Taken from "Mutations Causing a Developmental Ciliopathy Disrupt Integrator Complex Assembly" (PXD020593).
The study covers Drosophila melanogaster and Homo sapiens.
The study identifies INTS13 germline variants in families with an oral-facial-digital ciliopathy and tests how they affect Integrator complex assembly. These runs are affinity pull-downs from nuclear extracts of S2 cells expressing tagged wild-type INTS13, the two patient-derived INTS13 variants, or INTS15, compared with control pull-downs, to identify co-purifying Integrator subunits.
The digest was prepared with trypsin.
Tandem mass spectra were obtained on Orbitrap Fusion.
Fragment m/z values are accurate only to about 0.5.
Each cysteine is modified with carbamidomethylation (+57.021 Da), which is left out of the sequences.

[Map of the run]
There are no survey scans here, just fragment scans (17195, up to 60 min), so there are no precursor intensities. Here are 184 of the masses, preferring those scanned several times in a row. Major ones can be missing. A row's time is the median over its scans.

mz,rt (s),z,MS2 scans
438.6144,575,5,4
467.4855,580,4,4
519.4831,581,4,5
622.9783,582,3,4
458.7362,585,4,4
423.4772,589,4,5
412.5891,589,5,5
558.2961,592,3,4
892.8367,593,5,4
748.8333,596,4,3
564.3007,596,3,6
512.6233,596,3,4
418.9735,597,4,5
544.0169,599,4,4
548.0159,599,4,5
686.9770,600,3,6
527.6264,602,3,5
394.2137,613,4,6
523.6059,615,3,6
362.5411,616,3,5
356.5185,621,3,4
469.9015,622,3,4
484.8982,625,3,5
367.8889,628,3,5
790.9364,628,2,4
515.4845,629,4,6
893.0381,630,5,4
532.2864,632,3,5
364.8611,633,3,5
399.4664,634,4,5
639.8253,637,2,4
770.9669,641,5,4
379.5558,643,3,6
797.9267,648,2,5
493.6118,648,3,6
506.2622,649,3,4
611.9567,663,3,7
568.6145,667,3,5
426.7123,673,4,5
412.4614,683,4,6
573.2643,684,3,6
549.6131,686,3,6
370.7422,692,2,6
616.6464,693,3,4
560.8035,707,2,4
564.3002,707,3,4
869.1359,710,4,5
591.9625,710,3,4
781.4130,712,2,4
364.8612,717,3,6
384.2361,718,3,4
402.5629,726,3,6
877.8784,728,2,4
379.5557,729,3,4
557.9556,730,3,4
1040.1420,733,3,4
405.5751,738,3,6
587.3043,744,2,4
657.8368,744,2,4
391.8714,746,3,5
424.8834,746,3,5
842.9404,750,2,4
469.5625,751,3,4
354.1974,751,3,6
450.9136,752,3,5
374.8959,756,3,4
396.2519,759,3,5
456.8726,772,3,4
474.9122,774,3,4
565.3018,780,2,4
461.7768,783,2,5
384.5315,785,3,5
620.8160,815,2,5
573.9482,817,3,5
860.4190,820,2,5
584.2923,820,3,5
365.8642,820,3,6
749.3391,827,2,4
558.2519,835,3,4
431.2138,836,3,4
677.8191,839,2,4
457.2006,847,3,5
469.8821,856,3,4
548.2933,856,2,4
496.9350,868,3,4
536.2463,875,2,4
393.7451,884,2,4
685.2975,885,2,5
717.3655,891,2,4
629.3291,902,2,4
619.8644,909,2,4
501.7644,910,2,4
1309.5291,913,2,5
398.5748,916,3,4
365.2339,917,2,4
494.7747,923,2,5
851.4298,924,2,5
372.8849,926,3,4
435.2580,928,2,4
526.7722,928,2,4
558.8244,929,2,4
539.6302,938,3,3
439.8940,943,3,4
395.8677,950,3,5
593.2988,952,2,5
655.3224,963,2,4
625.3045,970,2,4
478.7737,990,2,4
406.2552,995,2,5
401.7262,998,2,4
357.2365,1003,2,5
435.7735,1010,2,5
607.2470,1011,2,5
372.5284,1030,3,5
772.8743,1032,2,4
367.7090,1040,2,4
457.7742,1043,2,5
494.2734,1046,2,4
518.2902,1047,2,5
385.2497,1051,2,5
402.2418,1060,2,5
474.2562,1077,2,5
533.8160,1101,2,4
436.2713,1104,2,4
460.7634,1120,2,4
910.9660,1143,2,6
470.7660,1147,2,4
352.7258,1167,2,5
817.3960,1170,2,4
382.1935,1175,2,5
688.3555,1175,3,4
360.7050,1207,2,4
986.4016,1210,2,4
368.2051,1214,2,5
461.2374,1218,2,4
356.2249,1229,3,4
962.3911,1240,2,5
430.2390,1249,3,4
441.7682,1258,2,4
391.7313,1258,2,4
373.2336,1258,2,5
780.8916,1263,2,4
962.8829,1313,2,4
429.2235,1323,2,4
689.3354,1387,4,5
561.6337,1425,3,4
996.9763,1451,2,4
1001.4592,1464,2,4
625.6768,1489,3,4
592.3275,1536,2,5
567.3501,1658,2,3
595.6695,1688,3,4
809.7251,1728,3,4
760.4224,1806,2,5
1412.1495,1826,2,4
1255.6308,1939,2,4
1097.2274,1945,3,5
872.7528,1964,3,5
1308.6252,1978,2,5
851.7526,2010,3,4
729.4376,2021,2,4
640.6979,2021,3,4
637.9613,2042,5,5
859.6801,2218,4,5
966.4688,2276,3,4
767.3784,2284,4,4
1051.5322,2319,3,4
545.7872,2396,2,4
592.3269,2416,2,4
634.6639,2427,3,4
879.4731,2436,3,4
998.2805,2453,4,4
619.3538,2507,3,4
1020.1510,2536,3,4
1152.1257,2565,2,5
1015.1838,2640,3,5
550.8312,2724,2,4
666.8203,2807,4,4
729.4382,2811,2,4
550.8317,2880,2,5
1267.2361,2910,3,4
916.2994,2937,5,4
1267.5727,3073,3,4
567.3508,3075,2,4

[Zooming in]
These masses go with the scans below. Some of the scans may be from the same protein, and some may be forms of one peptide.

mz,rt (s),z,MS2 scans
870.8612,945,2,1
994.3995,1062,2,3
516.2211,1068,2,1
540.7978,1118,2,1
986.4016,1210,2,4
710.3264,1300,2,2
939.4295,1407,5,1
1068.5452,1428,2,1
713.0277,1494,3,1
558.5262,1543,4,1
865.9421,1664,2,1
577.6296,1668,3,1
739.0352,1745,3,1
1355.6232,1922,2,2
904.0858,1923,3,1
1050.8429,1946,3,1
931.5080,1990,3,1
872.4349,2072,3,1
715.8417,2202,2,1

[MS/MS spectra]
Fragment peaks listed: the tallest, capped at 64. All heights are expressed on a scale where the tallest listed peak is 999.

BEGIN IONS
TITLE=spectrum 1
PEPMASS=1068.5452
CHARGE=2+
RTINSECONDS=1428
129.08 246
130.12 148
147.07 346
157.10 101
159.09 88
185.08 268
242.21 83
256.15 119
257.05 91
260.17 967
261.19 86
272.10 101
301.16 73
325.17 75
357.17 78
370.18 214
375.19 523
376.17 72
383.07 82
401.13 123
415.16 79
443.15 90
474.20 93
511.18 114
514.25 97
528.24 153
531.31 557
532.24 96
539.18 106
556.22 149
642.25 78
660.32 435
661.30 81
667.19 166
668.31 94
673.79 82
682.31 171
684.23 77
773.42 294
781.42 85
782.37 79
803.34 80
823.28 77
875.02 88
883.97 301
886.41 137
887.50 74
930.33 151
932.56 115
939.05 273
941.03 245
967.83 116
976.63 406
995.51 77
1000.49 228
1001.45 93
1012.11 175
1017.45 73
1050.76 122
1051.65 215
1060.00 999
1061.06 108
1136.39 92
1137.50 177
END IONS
Best candidate: IAANWQNSNHNLLEGVDIK
Certainty: 99%
Annotation:
260.17 → y2
531.31 → y5
375.19 → y3
660.32 → y6
976.63 → y17²⁺
147.07 → y1
883.97 → y15²⁺
773.42 → y7
939.05 → b17²⁺
185.08 → b2
129.08 → y1-H2O
941.03 → y16²⁺
1000.49 → y9
370.18 → b4
1137.50 → y10
1012.11 → y18²⁺
682.31 → b12²⁺
667.19 → b6-NH3
528.24 → a5
556.22 → b5
886.41 → y8
256.15 → b3
539.18 → b5-NH3
157.10 → a2
514.25 → y5-NH3
532.24 → y5 13C
668.31 → b6-NH3 13C
1001.45 → y9 13C
474.20 → y4
1136.39 → b10
159.09 → immonium W
781.42 → b7-NH3
242.21 → y2-H2O
661.30 → y6 13C
803.34 → b14²⁺
642.25 → y6-H2O
357.17 → y3-H2O
684.23 → b6
995.51 → b18²⁺
887.50 → y8 13C
376.17 → y3 13C

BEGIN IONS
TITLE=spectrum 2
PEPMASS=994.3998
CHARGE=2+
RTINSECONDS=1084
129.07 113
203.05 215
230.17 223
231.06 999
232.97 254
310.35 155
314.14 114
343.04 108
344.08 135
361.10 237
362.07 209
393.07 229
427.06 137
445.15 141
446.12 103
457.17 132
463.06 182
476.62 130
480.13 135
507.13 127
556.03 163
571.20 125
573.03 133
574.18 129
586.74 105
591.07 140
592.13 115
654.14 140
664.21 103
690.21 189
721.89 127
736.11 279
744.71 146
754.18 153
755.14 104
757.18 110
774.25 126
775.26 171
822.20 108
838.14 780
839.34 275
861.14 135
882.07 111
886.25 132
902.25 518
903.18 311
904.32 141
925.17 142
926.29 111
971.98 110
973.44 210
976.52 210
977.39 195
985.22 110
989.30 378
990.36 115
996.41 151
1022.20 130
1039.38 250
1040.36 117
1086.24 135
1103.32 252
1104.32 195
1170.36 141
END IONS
Best candidate: TEMTQYMNSPSM[Oxidation]NM[Oxidation]YK
Certainty: 98%
Annotation:
231.06 → b2
902.25 → y7
989.30 → y8
903.18 → y7 13C
736.11 → b6-H2O
1103.32 → y9
203.05 → a2
362.07 → b3
1104.32 → y9 13C
463.06 → b4
754.18 → b6
445.15 → b4-H2O
591.07 → b5
1086.24 → b9
344.08 → b3-H2O
457.17 → y3
571.20 → y4
990.36 → y8 13C
129.07 → y1-H2O
985.22 → prec-H2O²⁺

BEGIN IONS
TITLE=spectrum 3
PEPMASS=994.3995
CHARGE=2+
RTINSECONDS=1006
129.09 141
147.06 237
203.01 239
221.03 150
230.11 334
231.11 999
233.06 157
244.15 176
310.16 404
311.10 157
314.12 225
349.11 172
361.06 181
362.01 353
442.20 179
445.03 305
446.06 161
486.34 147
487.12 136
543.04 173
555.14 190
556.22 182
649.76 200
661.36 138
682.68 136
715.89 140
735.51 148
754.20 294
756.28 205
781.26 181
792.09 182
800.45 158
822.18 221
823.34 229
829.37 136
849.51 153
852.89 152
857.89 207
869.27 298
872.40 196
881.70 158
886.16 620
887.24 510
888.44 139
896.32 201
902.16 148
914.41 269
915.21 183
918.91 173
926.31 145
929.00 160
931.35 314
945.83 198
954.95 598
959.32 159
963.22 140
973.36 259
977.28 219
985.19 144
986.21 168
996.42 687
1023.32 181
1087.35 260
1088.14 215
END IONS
The same precursor as scan 2. A modification may sit on another residue here, which would move the fragments between the two sites. Shared peaks include that scan's b2, b3 and b6.
Best candidate: TEMTQYM[Oxidation]NSPSM[Oxidation]NMYK
Certainty: 95%
Annotation:
231.11 → b2
886.16 → y7
310.16 → y2
362.01 → b3
445.03 → b4-H2O
869.27 → y7-NH3
754.20 → b6
1087.35 → y9
973.36 → y8
203.01 → a2
147.06 → y1
555.14 → y4
985.19 → prec-H2O²⁺
129.09 → y1-H2O

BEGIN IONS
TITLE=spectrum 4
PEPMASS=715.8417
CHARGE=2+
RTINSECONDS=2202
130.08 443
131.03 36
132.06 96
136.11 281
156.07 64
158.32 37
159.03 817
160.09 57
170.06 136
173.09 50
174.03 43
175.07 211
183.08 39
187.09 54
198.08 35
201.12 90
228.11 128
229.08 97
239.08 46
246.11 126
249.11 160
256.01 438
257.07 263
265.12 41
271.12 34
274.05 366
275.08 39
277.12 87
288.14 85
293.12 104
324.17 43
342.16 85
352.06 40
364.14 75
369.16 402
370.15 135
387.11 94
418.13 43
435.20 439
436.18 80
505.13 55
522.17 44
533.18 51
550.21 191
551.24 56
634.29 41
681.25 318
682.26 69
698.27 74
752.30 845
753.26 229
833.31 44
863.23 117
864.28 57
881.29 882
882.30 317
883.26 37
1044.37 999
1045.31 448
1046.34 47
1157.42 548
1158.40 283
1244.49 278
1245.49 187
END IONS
Best candidate: WSLYEAMDFLR
Certainty: 99%
Annotation:
1044.37 → y8
881.29 → y7
752.30 → y6
1157.42 → y9
1045.31 → y8 13C
435.20 → y3
256.01 → b2-H2O
369.16 → b3-H2O
274.05 → b2
681.25 → y5
882.30 → y7 13C
1158.40 → y9 13C
136.11 → immonium Y
1244.49 → y10
753.26 → y6 13C
175.07 → y1
550.21 → b4 or y4
1245.49 → y10 13C
370.15 → b3-H2O 13C
246.11 → a2
863.23 → b7-H2O or y7-H2O
387.11 → b3
288.14 → y2
436.18 → y3 13C
682.26 → y5 13C
522.17 → a4
418.13 → y3-NH3
271.12 → y2-NH3

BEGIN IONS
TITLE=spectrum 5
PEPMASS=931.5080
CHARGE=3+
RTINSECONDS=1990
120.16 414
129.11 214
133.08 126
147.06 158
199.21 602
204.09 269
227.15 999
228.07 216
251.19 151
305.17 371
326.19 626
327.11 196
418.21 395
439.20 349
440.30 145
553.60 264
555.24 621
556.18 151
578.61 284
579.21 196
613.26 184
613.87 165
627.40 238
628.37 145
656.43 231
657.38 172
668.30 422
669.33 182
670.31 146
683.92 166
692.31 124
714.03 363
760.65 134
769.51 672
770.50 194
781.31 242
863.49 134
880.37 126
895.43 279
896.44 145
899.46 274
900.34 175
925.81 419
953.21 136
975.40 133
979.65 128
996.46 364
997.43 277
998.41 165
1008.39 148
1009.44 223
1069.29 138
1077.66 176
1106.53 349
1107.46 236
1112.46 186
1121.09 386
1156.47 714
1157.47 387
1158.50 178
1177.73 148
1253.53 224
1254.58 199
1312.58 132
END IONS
Best candidate: ILVLISHSQDFLNGVCTNIIHLTGK
Certainty: 99%
Annotation:
227.15 → b2
1156.47 → y10
769.51 → b14²⁺
326.19 → b3
555.24 → y5
199.21 → a2
668.30 → y6
925.81 → prec-H2O³⁺
120.16 → immonium F
418.21 → y4
1157.47 → y10 13C
1121.09 → y20²⁺
305.17 → y3
996.46 → y9
714.03 → y13²⁺
439.20 → b4
1106.53 → b10
895.43 → y8
997.43 → y9 13C
899.46 → b16²⁺
204.09 → y2
781.31 → y7
627.40 → b11²⁺
1107.46 → b10 13C
1253.53 → b11
1009.44 → y18²⁺
129.11 → y1-H2O
1254.58 → b11 13C
669.33 → y6 13C
1077.66 → y19²⁺
683.92 → b12²⁺
147.06 → y1
556.18 → y5 13C
1177.73 → y21²⁺
896.44 → y8 13C
863.49 → b8
1312.58 → y12

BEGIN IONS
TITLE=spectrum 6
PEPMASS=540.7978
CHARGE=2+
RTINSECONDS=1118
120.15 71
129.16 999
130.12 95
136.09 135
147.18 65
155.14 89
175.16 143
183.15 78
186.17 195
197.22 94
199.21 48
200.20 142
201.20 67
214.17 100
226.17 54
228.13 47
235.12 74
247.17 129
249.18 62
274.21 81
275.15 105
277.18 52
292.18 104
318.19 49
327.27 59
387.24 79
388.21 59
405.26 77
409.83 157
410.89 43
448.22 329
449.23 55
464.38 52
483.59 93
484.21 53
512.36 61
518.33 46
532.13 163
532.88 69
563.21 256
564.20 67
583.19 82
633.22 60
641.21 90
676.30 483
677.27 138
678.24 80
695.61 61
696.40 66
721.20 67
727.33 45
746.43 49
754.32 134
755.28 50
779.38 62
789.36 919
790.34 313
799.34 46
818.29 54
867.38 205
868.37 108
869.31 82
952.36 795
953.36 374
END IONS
Best candidate: KYLLDLCR
Certainty: 99%
Annotation:
789.36 → y6
952.36 → y7
676.30 → y5
953.36 → y7 13C
448.22 → y3
790.34 → y6 13C
563.21 → y4
175.16 → y1
677.27 → y5 13C
136.09 → immonium Y
275.15 → b2-NH3
292.18 → b2
274.21 → b2-H2O
387.24 → b3-H2O
405.26 → b3
564.20 → y4 13C
633.22 → b5
449.23 → y3 13C
746.43 → b6
518.33 → b4

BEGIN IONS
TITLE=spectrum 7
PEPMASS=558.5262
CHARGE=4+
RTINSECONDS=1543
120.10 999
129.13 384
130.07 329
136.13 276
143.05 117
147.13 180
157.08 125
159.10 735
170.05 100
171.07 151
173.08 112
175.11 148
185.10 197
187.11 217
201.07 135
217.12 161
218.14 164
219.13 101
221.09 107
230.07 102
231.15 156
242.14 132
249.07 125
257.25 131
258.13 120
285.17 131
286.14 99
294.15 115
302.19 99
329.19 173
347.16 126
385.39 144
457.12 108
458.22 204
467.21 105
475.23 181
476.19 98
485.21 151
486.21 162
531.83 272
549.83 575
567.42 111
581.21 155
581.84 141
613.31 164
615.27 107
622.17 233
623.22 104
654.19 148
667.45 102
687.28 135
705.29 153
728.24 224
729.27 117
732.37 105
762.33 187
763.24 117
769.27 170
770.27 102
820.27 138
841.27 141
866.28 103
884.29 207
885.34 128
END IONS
Best candidate: KKPSPFTFEVWDFM[Oxidation]QEAK
Certainty: 99%
Annotation:
120.10 → immonium F
159.10 → immonium W
129.13 → b2²⁺ or y1-H2O
531.83 → b9²⁺
622.17 → y5
884.29 → y7
475.23 → y4
147.13 → y1
769.27 → y6
218.14 → y2
581.21 → b10²⁺
201.07 → y2-NH3
257.25 → b2
885.34 → y7 13C
347.16 → y3
221.09 → b4²⁺
467.21 → b8²⁺
623.22 → y5 13C
866.28 → y7-H2O
770.27 → y6 13C

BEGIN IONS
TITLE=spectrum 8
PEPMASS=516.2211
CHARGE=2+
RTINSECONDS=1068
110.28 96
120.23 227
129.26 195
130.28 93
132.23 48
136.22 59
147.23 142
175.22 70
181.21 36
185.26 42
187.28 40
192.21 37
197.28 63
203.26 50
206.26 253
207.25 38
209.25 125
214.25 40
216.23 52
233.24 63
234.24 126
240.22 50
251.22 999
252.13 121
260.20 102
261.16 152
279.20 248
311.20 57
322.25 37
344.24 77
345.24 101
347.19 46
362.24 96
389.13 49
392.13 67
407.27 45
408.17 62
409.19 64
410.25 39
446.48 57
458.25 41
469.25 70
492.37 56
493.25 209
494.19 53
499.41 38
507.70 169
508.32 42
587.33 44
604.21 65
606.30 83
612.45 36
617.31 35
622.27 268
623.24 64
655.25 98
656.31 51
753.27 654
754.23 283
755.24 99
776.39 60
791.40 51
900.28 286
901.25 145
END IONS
Best candidate: MFMEMQSK
Certainty: 99%
Annotation:
251.22 → a2
753.27 → y6
900.28 → y7
754.23 → y6 13C
622.27 → y5
279.20 → b2
120.23 → immonium F
493.25 → y4
129.26 → y1-H2O
261.16 → b2-H2O
901.25 → y7 13C
147.23 → y1
234.24 → y2
345.24 → y3-NH3
362.24 → y3
344.24 → y3-H2O
392.13 → b3-H2O
604.21 → y5-H2O
623.24 → y5 13C
494.19 → y4 13C
216.23 → y2-H2O

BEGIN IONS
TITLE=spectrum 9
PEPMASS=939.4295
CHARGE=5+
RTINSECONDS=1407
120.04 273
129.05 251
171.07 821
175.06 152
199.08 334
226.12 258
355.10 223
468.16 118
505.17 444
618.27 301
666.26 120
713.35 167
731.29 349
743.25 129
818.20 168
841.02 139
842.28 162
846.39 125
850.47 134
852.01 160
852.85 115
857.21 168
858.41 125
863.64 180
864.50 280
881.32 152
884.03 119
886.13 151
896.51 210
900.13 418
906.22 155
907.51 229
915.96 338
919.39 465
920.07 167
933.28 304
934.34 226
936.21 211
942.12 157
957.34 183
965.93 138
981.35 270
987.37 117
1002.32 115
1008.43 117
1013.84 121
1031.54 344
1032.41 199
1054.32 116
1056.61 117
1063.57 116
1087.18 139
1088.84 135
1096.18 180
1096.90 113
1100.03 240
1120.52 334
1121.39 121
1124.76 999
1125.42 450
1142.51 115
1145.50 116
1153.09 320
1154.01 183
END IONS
Best candidate: TPPQELCDVDIKEEENNETFNETFNHHHLNQSDILGSGER
Certainty: 99%
Annotation:
171.07 → a2
505.17 → y5
731.29 → y7
1031.54 → y18²⁺
199.08 → b2
1153.09 → y20²⁺
933.28 → y9
618.27 → y6
120.04 → immonium F
1100.03 → y28³⁺
907.51 → y16²⁺
934.34 → y9 13C
1096.18 → y19²⁺
713.35 → y7-H2O or y13²⁺
852.01 → y22³⁺
175.06 → y1
850.47 → y15²⁺
846.39 → y8
666.26 → b6

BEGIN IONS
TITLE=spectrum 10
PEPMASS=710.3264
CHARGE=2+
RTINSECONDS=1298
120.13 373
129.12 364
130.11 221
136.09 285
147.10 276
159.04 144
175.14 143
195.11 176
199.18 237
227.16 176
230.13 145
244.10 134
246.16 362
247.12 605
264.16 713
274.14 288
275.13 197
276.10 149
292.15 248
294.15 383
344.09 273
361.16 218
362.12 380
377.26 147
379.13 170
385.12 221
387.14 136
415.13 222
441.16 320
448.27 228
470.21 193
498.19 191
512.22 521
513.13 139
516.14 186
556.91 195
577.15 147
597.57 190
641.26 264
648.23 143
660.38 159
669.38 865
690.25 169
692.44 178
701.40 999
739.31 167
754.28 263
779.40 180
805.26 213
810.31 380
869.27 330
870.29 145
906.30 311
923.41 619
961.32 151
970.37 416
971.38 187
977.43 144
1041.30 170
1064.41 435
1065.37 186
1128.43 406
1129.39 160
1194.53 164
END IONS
Best candidate: QYSATDLEAFM[Oxidation]K
Certainty: 99%
Annotation:
701.40 → prec-H2O²⁺
264.16 → a2
512.22 → y4
970.37 → y8
1128.43 → y10
294.15 → y2
362.12 → b3-NH3
120.13 → immonium F
129.12 → y1-H2O
869.27 → y7
441.16 → y3
274.14 → b2-H2O
136.09 → immonium Y
147.10 → y1
641.26 → y5
754.28 → y6
292.15 → b2
361.16 → b3-H2O
971.38 → y8 13C
779.40 → b7
1041.30 → y9
379.13 → b3
1129.39 → y10 13C
961.32 → b9-H2O
870.29 → y7 13C
648.23 → b6-H2O
513.13 → y4 13C

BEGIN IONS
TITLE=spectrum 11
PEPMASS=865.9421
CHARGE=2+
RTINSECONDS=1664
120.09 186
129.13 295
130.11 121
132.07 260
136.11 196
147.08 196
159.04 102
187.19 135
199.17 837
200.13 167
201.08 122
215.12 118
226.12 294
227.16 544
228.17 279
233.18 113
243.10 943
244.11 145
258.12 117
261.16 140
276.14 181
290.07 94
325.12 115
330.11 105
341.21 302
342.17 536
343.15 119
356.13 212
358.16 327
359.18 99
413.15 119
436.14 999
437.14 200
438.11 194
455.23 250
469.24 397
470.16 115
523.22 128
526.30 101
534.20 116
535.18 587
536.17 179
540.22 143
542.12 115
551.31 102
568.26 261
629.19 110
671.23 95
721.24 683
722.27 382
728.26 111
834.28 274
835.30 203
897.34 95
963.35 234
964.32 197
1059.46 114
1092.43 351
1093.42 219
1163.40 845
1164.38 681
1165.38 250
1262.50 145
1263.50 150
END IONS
Best candidate: LINQVAEEIWVCEK
Certainty: 99%
Annotation:
436.14 → y3
1163.40 → y9
199.17 → a2
721.24 → y5
1164.38 → y9 13C
535.18 → y4
227.16 → b2
469.24 → b4
722.27 → y5 13C
1092.43 → y8
341.21 → b3
129.13 → y1-H2O
834.28 → y6
568.26 → b5
963.35 → y7
1093.42 → y8 13C
437.14 → y3 13C
147.08 → y1
276.14 → y2
536.17 → y4 13C
1262.50 → y10
540.22 → a5
258.12 → y2-H2O
470.16 → b4 13C
551.31 → b5-NH3
159.04 → immonium W
897.34 → b8

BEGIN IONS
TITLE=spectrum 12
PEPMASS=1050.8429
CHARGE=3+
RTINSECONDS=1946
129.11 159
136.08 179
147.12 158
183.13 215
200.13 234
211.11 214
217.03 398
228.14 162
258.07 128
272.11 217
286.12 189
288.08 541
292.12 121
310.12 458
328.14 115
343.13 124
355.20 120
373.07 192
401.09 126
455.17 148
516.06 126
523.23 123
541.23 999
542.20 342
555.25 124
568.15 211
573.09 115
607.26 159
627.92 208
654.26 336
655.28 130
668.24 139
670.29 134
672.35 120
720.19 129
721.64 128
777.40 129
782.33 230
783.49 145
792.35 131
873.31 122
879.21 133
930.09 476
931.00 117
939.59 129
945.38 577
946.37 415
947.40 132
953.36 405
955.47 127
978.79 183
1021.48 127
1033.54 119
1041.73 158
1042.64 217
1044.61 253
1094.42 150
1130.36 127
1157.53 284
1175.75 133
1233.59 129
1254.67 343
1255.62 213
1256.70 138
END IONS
Best candidate: SEALDGIDYSKIPLALEEGFEYREDYK
Certainty: 99%
Annotation:
288.08 → b3
930.09 → y15²⁺
310.12 → y2
217.03 → b2
136.08 → immonium Y
129.11 → y1-H2O
147.12 → y1
1094.42 → y18²⁺
668.24 → b7-H2O or y10²⁺
1175.75 → y19²⁺
879.21 → y22³⁺
1233.59 → y20²⁺
516.06 → b5
401.09 → b4
555.25 → b6-H2O
873.31 → y6
292.12 → y2-H2O
573.09 → b6

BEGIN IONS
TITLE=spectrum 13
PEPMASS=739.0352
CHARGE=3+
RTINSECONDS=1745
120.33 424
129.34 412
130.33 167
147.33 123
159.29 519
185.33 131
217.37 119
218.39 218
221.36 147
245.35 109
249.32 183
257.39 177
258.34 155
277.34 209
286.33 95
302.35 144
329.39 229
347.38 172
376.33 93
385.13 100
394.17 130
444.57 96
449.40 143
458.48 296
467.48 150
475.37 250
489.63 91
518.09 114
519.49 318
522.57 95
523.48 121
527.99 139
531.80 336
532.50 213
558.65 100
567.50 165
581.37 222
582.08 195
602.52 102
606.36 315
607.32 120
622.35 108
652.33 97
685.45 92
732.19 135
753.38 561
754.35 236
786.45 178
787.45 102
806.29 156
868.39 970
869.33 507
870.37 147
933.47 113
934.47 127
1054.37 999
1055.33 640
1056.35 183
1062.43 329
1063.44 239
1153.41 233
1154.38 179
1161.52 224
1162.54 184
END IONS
Relative to scan 7, the neutral mass is about 15.99 Da lighter. Shared peaks include scan 7's b4²⁺, b8²⁺, b9²⁺, b10²⁺, y1, y2, y3 and y4. Moved by the same mass: scan 7's y5 to 606.36, y6 to 753.38, y7 to 868.39.
Best candidate: KKPSPFTFEVWDFMQEAK
Certainty: 99%
Annotation:
1054.37 → y8
868.39 → y7
1055.33 → y8 13C
753.38 → y6
159.29 → immonium W
869.33 → y7 13C
120.33 → immonium F
129.34 → b2²⁺
531.80 → b9²⁺
1062.43 → b9
606.36 → y5
475.37 → y4
1063.44 → b9 13C
754.35 → y6 13C
1153.41 → y9
1161.52 → b10
581.37 → b10²⁺
218.39 → y2
1162.54 → b10 13C
1154.38 → y9 13C
786.45 → b7
257.39 → b2
347.38 → y3
467.48 → b8²⁺
221.36 → b4²⁺
527.99 → y8²⁺
732.19 → b12²⁺
147.33 → y1
607.32 → y5 13C
933.47 → b8
787.45 → b7 13C
685.45 → b6

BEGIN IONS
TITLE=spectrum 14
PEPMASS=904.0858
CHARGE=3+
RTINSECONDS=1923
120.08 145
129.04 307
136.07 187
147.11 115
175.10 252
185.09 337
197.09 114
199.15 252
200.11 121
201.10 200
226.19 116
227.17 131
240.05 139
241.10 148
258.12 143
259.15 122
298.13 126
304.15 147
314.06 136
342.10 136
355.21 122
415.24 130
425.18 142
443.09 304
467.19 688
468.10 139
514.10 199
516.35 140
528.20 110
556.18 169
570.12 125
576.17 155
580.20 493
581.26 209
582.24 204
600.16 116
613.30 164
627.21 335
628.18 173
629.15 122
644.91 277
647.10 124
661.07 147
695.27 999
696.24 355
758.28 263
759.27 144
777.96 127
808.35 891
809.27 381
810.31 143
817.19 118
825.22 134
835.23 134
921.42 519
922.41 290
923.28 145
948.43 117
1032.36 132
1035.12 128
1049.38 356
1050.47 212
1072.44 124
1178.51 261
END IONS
Best candidate: LAEELAMSEEDDAQEQLIDIYER
Certainty: 99%
Annotation:
695.27 → y5
808.35 → y6
467.19 → y3
921.42 → y7
580.20 → y4
809.27 → y6 13C
1049.38 → y8
696.24 → y5 13C
185.09 → b2
627.21 → b6
443.09 → b4
922.41 → y7 13C
758.28 → b7
1178.51 → y9
175.10 → y1
1050.47 → y8 13C
581.26 → y4 13C
136.07 → immonium Y
628.18 → b6 13C
556.18 → b5
304.15 → y2
759.27 → b7 13C
425.18 → b4-H2O
468.10 → y3 13C
314.06 → b3
528.20 → a5

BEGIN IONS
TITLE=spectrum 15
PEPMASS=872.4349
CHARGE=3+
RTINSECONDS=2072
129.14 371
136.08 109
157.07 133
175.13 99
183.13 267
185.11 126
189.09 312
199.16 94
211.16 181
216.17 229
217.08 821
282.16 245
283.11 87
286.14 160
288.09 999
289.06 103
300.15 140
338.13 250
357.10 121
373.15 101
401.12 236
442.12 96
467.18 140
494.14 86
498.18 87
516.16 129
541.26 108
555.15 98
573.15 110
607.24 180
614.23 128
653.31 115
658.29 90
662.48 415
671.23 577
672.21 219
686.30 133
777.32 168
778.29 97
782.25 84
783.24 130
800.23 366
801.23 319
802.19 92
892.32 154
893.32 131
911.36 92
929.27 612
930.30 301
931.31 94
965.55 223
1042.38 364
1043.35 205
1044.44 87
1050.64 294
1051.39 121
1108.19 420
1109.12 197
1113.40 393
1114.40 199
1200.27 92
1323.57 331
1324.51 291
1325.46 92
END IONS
Relative to scan 12, this peptide measures about 535.22 Da lighter. Recurring here: scan 12's b2, b3, b4, b5 and b6. Moved by the same mass, divided by the ion's charge: that scan's y6 to 338.13 (y2 here), y15²⁺ to 662.48 (y11²⁺ here), y20²⁺ to 965.55 (y16²⁺ here).
Best candidate: SEALDGIDYSKIPLALEEGFEYR
Certainty: 99%
Annotation:
288.09 → b3
217.08 → b2
929.27 → y7
671.23 → y5
1108.19 → y19²⁺
662.48 → y11²⁺
1113.40 → y9
800.23 → y6
1042.38 → y8
1323.57 → y11
189.09 → a2
930.30 → y7 13C
1050.64 → y18²⁺
1324.51 → y11 13C
338.13 → y2
401.12 → b4
965.55 → y16²⁺
672.21 → y5 13C
1043.35 → y8 13C
1114.40 → y9 13C
467.18 → y3
157.07 → y1-H2O
686.30 → b7
516.16 → b5
614.23 → y4
1051.39 → b10
653.31 → y11-H2O²⁺ or y5-H2O
573.15 → b6
136.08 → immonium Y
373.15 → a4
175.13 → y1
555.15 → b6-H2O
911.36 → y7-H2O
1200.27 → y21²⁺
658.29 → a7
498.18 → b5-H2O
782.25 → y6-H2O

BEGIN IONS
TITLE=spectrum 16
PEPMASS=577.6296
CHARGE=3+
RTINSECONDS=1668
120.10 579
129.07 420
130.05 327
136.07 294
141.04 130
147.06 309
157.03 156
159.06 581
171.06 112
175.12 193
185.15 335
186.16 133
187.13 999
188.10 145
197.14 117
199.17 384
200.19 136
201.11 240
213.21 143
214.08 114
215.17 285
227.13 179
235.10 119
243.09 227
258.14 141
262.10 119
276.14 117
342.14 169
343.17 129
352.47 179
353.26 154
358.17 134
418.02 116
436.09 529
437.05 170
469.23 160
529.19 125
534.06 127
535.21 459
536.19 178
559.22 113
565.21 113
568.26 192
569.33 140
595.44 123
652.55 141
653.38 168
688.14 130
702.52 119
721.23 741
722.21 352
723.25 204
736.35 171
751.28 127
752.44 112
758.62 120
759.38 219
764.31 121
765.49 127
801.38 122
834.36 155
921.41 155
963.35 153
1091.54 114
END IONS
The same neutral mass as scan 11, at another charge and at about the same time. The peaks in common include scan 11's b5, y1, y2, y3, y4, y5, y6 and y7.
Best candidate: LINQVAEEIWVCEK
Certainty: 99%
Annotation:
721.23 → y5
159.06 → immonium W
436.09 → y3
535.21 → y4
129.07 → y1-H2O
199.17 → a2
722.21 → y5 13C
147.06 → y1
568.26 → b5
227.13 → b2
536.19 → y4 13C
437.05 → y3 13C
469.23 → b4
834.36 → y6
963.35 → y7
276.14 → y2

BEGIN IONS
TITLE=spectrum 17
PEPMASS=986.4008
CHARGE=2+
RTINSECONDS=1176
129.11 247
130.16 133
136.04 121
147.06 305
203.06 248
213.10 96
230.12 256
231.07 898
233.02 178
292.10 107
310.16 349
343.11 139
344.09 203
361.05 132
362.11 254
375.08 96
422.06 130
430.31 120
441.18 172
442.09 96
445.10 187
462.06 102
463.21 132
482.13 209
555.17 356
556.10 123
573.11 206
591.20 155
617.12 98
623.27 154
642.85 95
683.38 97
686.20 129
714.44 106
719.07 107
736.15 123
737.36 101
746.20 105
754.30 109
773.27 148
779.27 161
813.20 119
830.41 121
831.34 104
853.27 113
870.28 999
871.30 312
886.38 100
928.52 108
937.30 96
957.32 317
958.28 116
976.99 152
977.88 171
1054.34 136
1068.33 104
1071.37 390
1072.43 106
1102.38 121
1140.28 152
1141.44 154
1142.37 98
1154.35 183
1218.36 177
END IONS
Compared with scan 3, this peptide measures about 16.00 Da lighter. Recurring here: scan 3's b2, b3, b6, y1, y2 and y4. Shifted by that mass: that scan's y7 to 870.28, y8 to 957.32, y9 to 1071.37.
Best candidate: TEMTQYM[Oxidation]NSPSMNMYK
Certainty: 99%
Annotation:
870.28 → y7
231.07 → b2
1071.37 → y9
555.17 → y4
310.16 → y2
957.32 → y8
871.30 → y7 13C
147.06 → y1
362.11 → b3
203.06 → a2
129.11 → y1-H2O
573.11 → b5-H2O
344.09 → b3-H2O
445.10 → b4-H2O
1218.36 → y10
441.18 → y3
591.20 → b5
773.27 → y6
1054.34 → y9-NH3
463.21 → b4
686.20 → y5
556.10 → y4 13C
736.15 → b6-H2O
1102.38 → b9
136.04 → immonium Y
958.28 → y8 13C
853.27 → y7-NH3
754.30 → b6
292.10 → y2-H2O
1072.43 → y9 13C
213.10 → b2-H2O

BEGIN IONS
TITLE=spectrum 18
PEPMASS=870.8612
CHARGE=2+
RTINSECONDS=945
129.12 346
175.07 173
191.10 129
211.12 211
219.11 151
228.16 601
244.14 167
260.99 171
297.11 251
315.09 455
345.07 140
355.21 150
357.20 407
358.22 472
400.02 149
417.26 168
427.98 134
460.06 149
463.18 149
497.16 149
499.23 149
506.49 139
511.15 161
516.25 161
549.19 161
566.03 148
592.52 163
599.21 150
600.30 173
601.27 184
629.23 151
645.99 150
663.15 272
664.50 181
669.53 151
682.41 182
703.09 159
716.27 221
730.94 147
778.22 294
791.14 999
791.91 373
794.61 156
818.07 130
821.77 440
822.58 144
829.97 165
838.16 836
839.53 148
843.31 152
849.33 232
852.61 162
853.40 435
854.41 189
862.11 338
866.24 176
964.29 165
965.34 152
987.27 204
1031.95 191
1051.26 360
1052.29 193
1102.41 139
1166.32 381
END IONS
Best candidate: LNSMEDSDADNLM[Oxidation]NR
Certainty: 99%
Annotation:
228.16 → b2
315.09 → b3
1166.32 → y10
1051.26 → y9
862.11 → prec-H2O²⁺
778.22 → y6
663.15 → y5
297.11 → b3-H2O
849.33 → y7
211.12 → b2-NH3
1052.29 → y9 13C
175.07 → y1
964.29 → y8
549.19 → y4
427.98 → b4-H2O

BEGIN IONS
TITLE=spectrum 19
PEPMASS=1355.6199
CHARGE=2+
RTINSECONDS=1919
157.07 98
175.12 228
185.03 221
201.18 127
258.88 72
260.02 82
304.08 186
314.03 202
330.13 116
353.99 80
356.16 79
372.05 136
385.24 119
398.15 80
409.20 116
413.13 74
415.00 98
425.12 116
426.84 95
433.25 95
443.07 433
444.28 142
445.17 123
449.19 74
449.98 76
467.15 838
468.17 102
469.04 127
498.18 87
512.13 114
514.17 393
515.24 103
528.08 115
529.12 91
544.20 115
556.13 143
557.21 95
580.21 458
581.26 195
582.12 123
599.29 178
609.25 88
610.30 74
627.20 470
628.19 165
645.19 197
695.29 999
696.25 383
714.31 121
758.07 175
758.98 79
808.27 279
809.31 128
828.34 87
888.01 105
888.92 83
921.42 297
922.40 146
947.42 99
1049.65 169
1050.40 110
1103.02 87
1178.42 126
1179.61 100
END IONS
Same neutral mass as scan 14, at another charge and at about the same time. Shared peaks include that scan's y1, y2, y3, y4, y5, y6, y7 and y9.
Best candidate: LAEELAMSEEDDAQEQLIDIYER
Certainty: 99%
Annotation:
695.29 → y5
467.15 → y3
627.20 → b6
580.21 → y4
443.07 → b4
696.25 → y5 13C
921.42 → y7
808.27 → y6
175.12 → y1
185.03 → b2
314.03 → b3
581.26 → y4 13C
304.08 → y2
599.29 → a6
628.19 → b6 13C
922.40 → y7 13C
556.13 → b5
809.31 → y6 13C
1178.42 → y9
425.12 → b4-H2O
468.17 → y3 13C
1179.61 → y9 13C
157.07 → a2 or y1-H2O
609.25 → b6-H2O
449.98 → y3-NH3
449.19 → y3-H2O

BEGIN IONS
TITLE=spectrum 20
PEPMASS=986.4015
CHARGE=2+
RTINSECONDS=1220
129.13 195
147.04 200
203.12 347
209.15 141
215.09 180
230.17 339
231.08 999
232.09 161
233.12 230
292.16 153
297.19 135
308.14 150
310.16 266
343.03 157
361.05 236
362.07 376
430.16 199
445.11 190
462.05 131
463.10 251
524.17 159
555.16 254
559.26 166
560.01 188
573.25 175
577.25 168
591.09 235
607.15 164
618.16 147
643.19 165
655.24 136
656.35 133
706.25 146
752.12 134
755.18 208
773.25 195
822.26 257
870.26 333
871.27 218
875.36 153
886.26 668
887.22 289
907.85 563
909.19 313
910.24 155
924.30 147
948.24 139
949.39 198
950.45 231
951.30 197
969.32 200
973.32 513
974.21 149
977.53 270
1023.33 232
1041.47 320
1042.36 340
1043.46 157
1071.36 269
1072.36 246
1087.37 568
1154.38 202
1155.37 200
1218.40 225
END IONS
Same precursor as scan 17. A modification may sit on another residue here, which would move the fragments between the two sites. Shared peaks include scan 17's b2, b3, b4, b5, y1, y2, y4 and y10.
Best candidate: TEMTQYMNSPSM[Oxidation]NMYK
Certainty: 90%
Competing matches: TEMTQYMNSPSMNM[Oxidation]YK - 5%
The doubt is over which residue is modified.
Annotation (first sequence):
231.08 → b2
886.26 → y7
1087.37 → y9
973.32 → y8
362.07 → b3
203.12 → a2
887.22 → y7 13C
977.53 → prec-H2O²⁺
310.16 → y2
555.16 → y4
463.10 → b4
591.09 → b5
1218.40 → y10
147.04 → y1
445.11 → b4-H2O
573.25 → b5-H2O
292.16 → y2-H2O
974.21 → y8 13C

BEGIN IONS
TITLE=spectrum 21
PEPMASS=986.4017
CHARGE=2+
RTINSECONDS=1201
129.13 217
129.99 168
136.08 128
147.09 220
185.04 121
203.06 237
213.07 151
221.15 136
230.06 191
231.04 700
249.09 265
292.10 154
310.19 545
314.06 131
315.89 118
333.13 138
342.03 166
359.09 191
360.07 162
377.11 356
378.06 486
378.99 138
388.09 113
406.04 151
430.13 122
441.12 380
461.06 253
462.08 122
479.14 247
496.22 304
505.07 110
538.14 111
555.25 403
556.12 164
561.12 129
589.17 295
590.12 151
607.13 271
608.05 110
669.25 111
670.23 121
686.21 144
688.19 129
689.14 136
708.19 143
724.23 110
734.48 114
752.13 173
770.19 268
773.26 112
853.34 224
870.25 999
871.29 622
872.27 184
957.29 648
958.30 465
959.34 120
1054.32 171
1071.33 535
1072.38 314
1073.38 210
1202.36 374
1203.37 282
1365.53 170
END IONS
Same precursor as scan 20 and at about the same time. A modification may sit on another residue here, which would move the fragments between the two sites. The peaks in common include scan 20's b2, y1, y2 and y4.
Best candidate: TEM[Oxidation]TQYMNSPSMNMYK
Certainty: 99%
Annotation:
870.25 → y7
231.04 → b2
957.29 → y8
871.29 → y7 13C
310.19 → y2
1071.33 → y9
378.06 → b3
958.30 → y8 13C
555.25 → y4
441.12 → y3
1202.36 → y10
1072.38 → y9 13C
589.17 → b5-H2O
1203.37 → y10 13C
607.13 → b5
770.19 → b6
461.06 → b4-H2O
479.14 → b4
203.06 → a2
853.34 → y7-NH3
147.09 → y1
752.13 → b6-H2O
1054.32 → y9-NH3
1365.53 → y11
556.12 → y4 13C
292.10 → y2-H2O
213.07 → b2-H2O
686.21 → y5
378.99 → b3 13C
136.08 → immonium Y
773.26 → y6
669.25 → y5-NH3
538.14 → y4-NH3
608.05 → b5 13C

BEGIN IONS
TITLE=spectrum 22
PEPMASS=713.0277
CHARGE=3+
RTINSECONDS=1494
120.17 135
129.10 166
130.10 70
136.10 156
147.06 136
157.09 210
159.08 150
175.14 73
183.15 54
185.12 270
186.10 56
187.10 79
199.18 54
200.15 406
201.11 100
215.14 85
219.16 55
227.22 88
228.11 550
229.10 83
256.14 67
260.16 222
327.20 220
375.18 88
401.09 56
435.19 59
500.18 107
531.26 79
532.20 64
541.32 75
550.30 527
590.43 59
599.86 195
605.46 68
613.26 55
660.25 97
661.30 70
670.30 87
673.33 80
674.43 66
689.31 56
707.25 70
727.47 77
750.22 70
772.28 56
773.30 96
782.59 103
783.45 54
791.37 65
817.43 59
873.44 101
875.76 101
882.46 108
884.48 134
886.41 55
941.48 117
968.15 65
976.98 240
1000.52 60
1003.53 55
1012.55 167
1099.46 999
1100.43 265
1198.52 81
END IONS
Against scan 1, this peptide measures about 0.99 Da heavier. Recurring here: scan 1's y3, y5, y6, y7, y8, y16²⁺, y17²⁺ and y18²⁺.
Best candidate: IAANWQNSN[Deamidated]HNLLEGVDIK
Certainty: 60%
Competing matches: IAANWQN[Deamidated]SNHNLLEGVDIK - 25%; IAANWQNSNHN[Deamidated]LLEGVDIK - 10%
The doubt is over which residue is modified.
Annotation (first sequence):
228.11 → a3
185.12 → b2
976.98 → y17²⁺
260.16 → y2
157.09 → a2
1012.55 → y18²⁺
129.10 → y1-H2O
159.08 → immonium W
147.06 → y1
884.48 → y15²⁺
941.48 → y16²⁺
782.59 → y14-H2O²⁺
660.25 → y6
773.30 → y7
375.18 → y3
670.30 → y12²⁺
531.26 → y5
727.47 → y13²⁺
707.25 → prec-H2O³⁺
256.14 → b3
791.37 → y14²⁺
886.41 → y8
1003.53 → y18-H2O²⁺

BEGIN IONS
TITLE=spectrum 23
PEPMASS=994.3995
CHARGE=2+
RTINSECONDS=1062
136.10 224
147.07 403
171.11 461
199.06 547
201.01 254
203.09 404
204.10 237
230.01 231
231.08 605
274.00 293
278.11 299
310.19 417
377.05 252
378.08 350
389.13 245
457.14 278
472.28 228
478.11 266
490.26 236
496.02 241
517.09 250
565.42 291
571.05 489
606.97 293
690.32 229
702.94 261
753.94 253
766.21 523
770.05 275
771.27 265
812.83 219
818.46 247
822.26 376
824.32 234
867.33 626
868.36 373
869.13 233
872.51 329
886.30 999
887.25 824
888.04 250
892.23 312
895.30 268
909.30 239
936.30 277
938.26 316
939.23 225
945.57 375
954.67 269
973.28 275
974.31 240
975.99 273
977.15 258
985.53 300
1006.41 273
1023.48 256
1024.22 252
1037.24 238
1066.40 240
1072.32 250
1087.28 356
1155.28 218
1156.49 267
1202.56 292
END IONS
The same precursor as scan 3. A modification may sit on another residue here, which would move the fragments between the two sites. The peaks in common include that scan's b2, y1, y2, y7, y8 and y9.
Best candidate: TEM[Oxidation]TQYMNSPSMNM[Oxidation]YK
Certainty: 85%
Competing matches: TEMTQYM[Oxidation]NSPSMNM[Oxidation]YK - 10%
The doubt is over which residue is modified.
Annotation (first sequence):
886.30 → y7
231.08 → b2
571.05 → y4
310.19 → y2
203.09 → a2
147.07 → y1
1087.28 → y9
378.08 → b3
985.53 → prec-H2O²⁺
606.97 → b5
457.14 → y3
973.28 → y8
770.05 → b6
136.10 → immonium Y

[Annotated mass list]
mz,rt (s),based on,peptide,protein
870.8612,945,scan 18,LNSMEDSDADNLM[Oxidation]NR,Mes2
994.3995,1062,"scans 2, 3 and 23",TEMTQYMNSPSM[Oxidation]NM[Oxidation]YK,apt-RB
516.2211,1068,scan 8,MFMEMQSK,apt-RB
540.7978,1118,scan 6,KYLLDLCR,apt-RB
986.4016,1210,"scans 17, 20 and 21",TEMTQYM[Oxidation]NSPSMNMYK,apt-RB
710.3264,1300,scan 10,QYSATDLEAFM[Oxidation]K,apt-RB
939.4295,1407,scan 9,TPPQELCDVDIKEEENNETFNETFNHHHLNQSDILGSGER,apt-RB
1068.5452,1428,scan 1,IAANWQNSNHNLLEGVDIK,apt-RB
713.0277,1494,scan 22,IAANWQNSN[Deamidated]HNLLEGVDIK (site uncertain),apt-RB
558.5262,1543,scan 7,KKPSPFTFEVWDFM[Oxidation]QEAK,apt-RB
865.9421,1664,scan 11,LINQVAEEIWVCEK,ATP-binding cassette sub-family F member 2 (Q9VXR5)
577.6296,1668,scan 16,LINQVAEEIWVCEK,ATP-binding cassette sub-family F member 2 (Q9VXR5)
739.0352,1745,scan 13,KKPSPFTFEVWDFMQEAK,apt-RB
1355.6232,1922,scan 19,LAEELAMSEEDDAQEQLIDIYER,ATP-binding cassette sub-family F member 2 (Q9VXR5)
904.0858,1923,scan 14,LAEELAMSEEDDAQEQLIDIYER,ATP-binding cassette sub-family F member 2 (Q9VXR5)
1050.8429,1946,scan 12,SEALDGIDYSKIPLALEEGFEYREDYK,apt-RB
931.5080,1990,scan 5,ILVLISHSQDFLNGVCTNIIHLTGK,ATP-binding cassette sub-family F member 2 (Q9VXR5)
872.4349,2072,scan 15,SEALDGIDYSKIPLALEEGFEYR,apt-RB
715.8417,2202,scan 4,WSLYEAMDFLR,Mes2

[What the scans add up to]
- Scans 1, 2, 3, 6, 7, 8, 9, 10, 12, 13, 15, 17, 20, 21, 22 and 23: 9 peptides of Regulatory protein zeste (apt-RB, D3DMD0). These scans cover residues 45-91, 105-112, 188-205, 210-236, 249-288 and 471-478 of its 523 residues.
- Scans 4 and 18: 2 peptides of Mesoderm-expressed 2, isoform B (Mes2, Q9VNP3). These scans cover residues 135-145 and 407-421 of its 437 residues.
- Scans 5, 11, 14, 16 and 19: 3 peptides of ATP-binding cassette sub-family F member 2 (Dmel\CG9281, Q9VXR5). These scans cover residues 163-185, 267-291 and 565-578 of its 611 residues.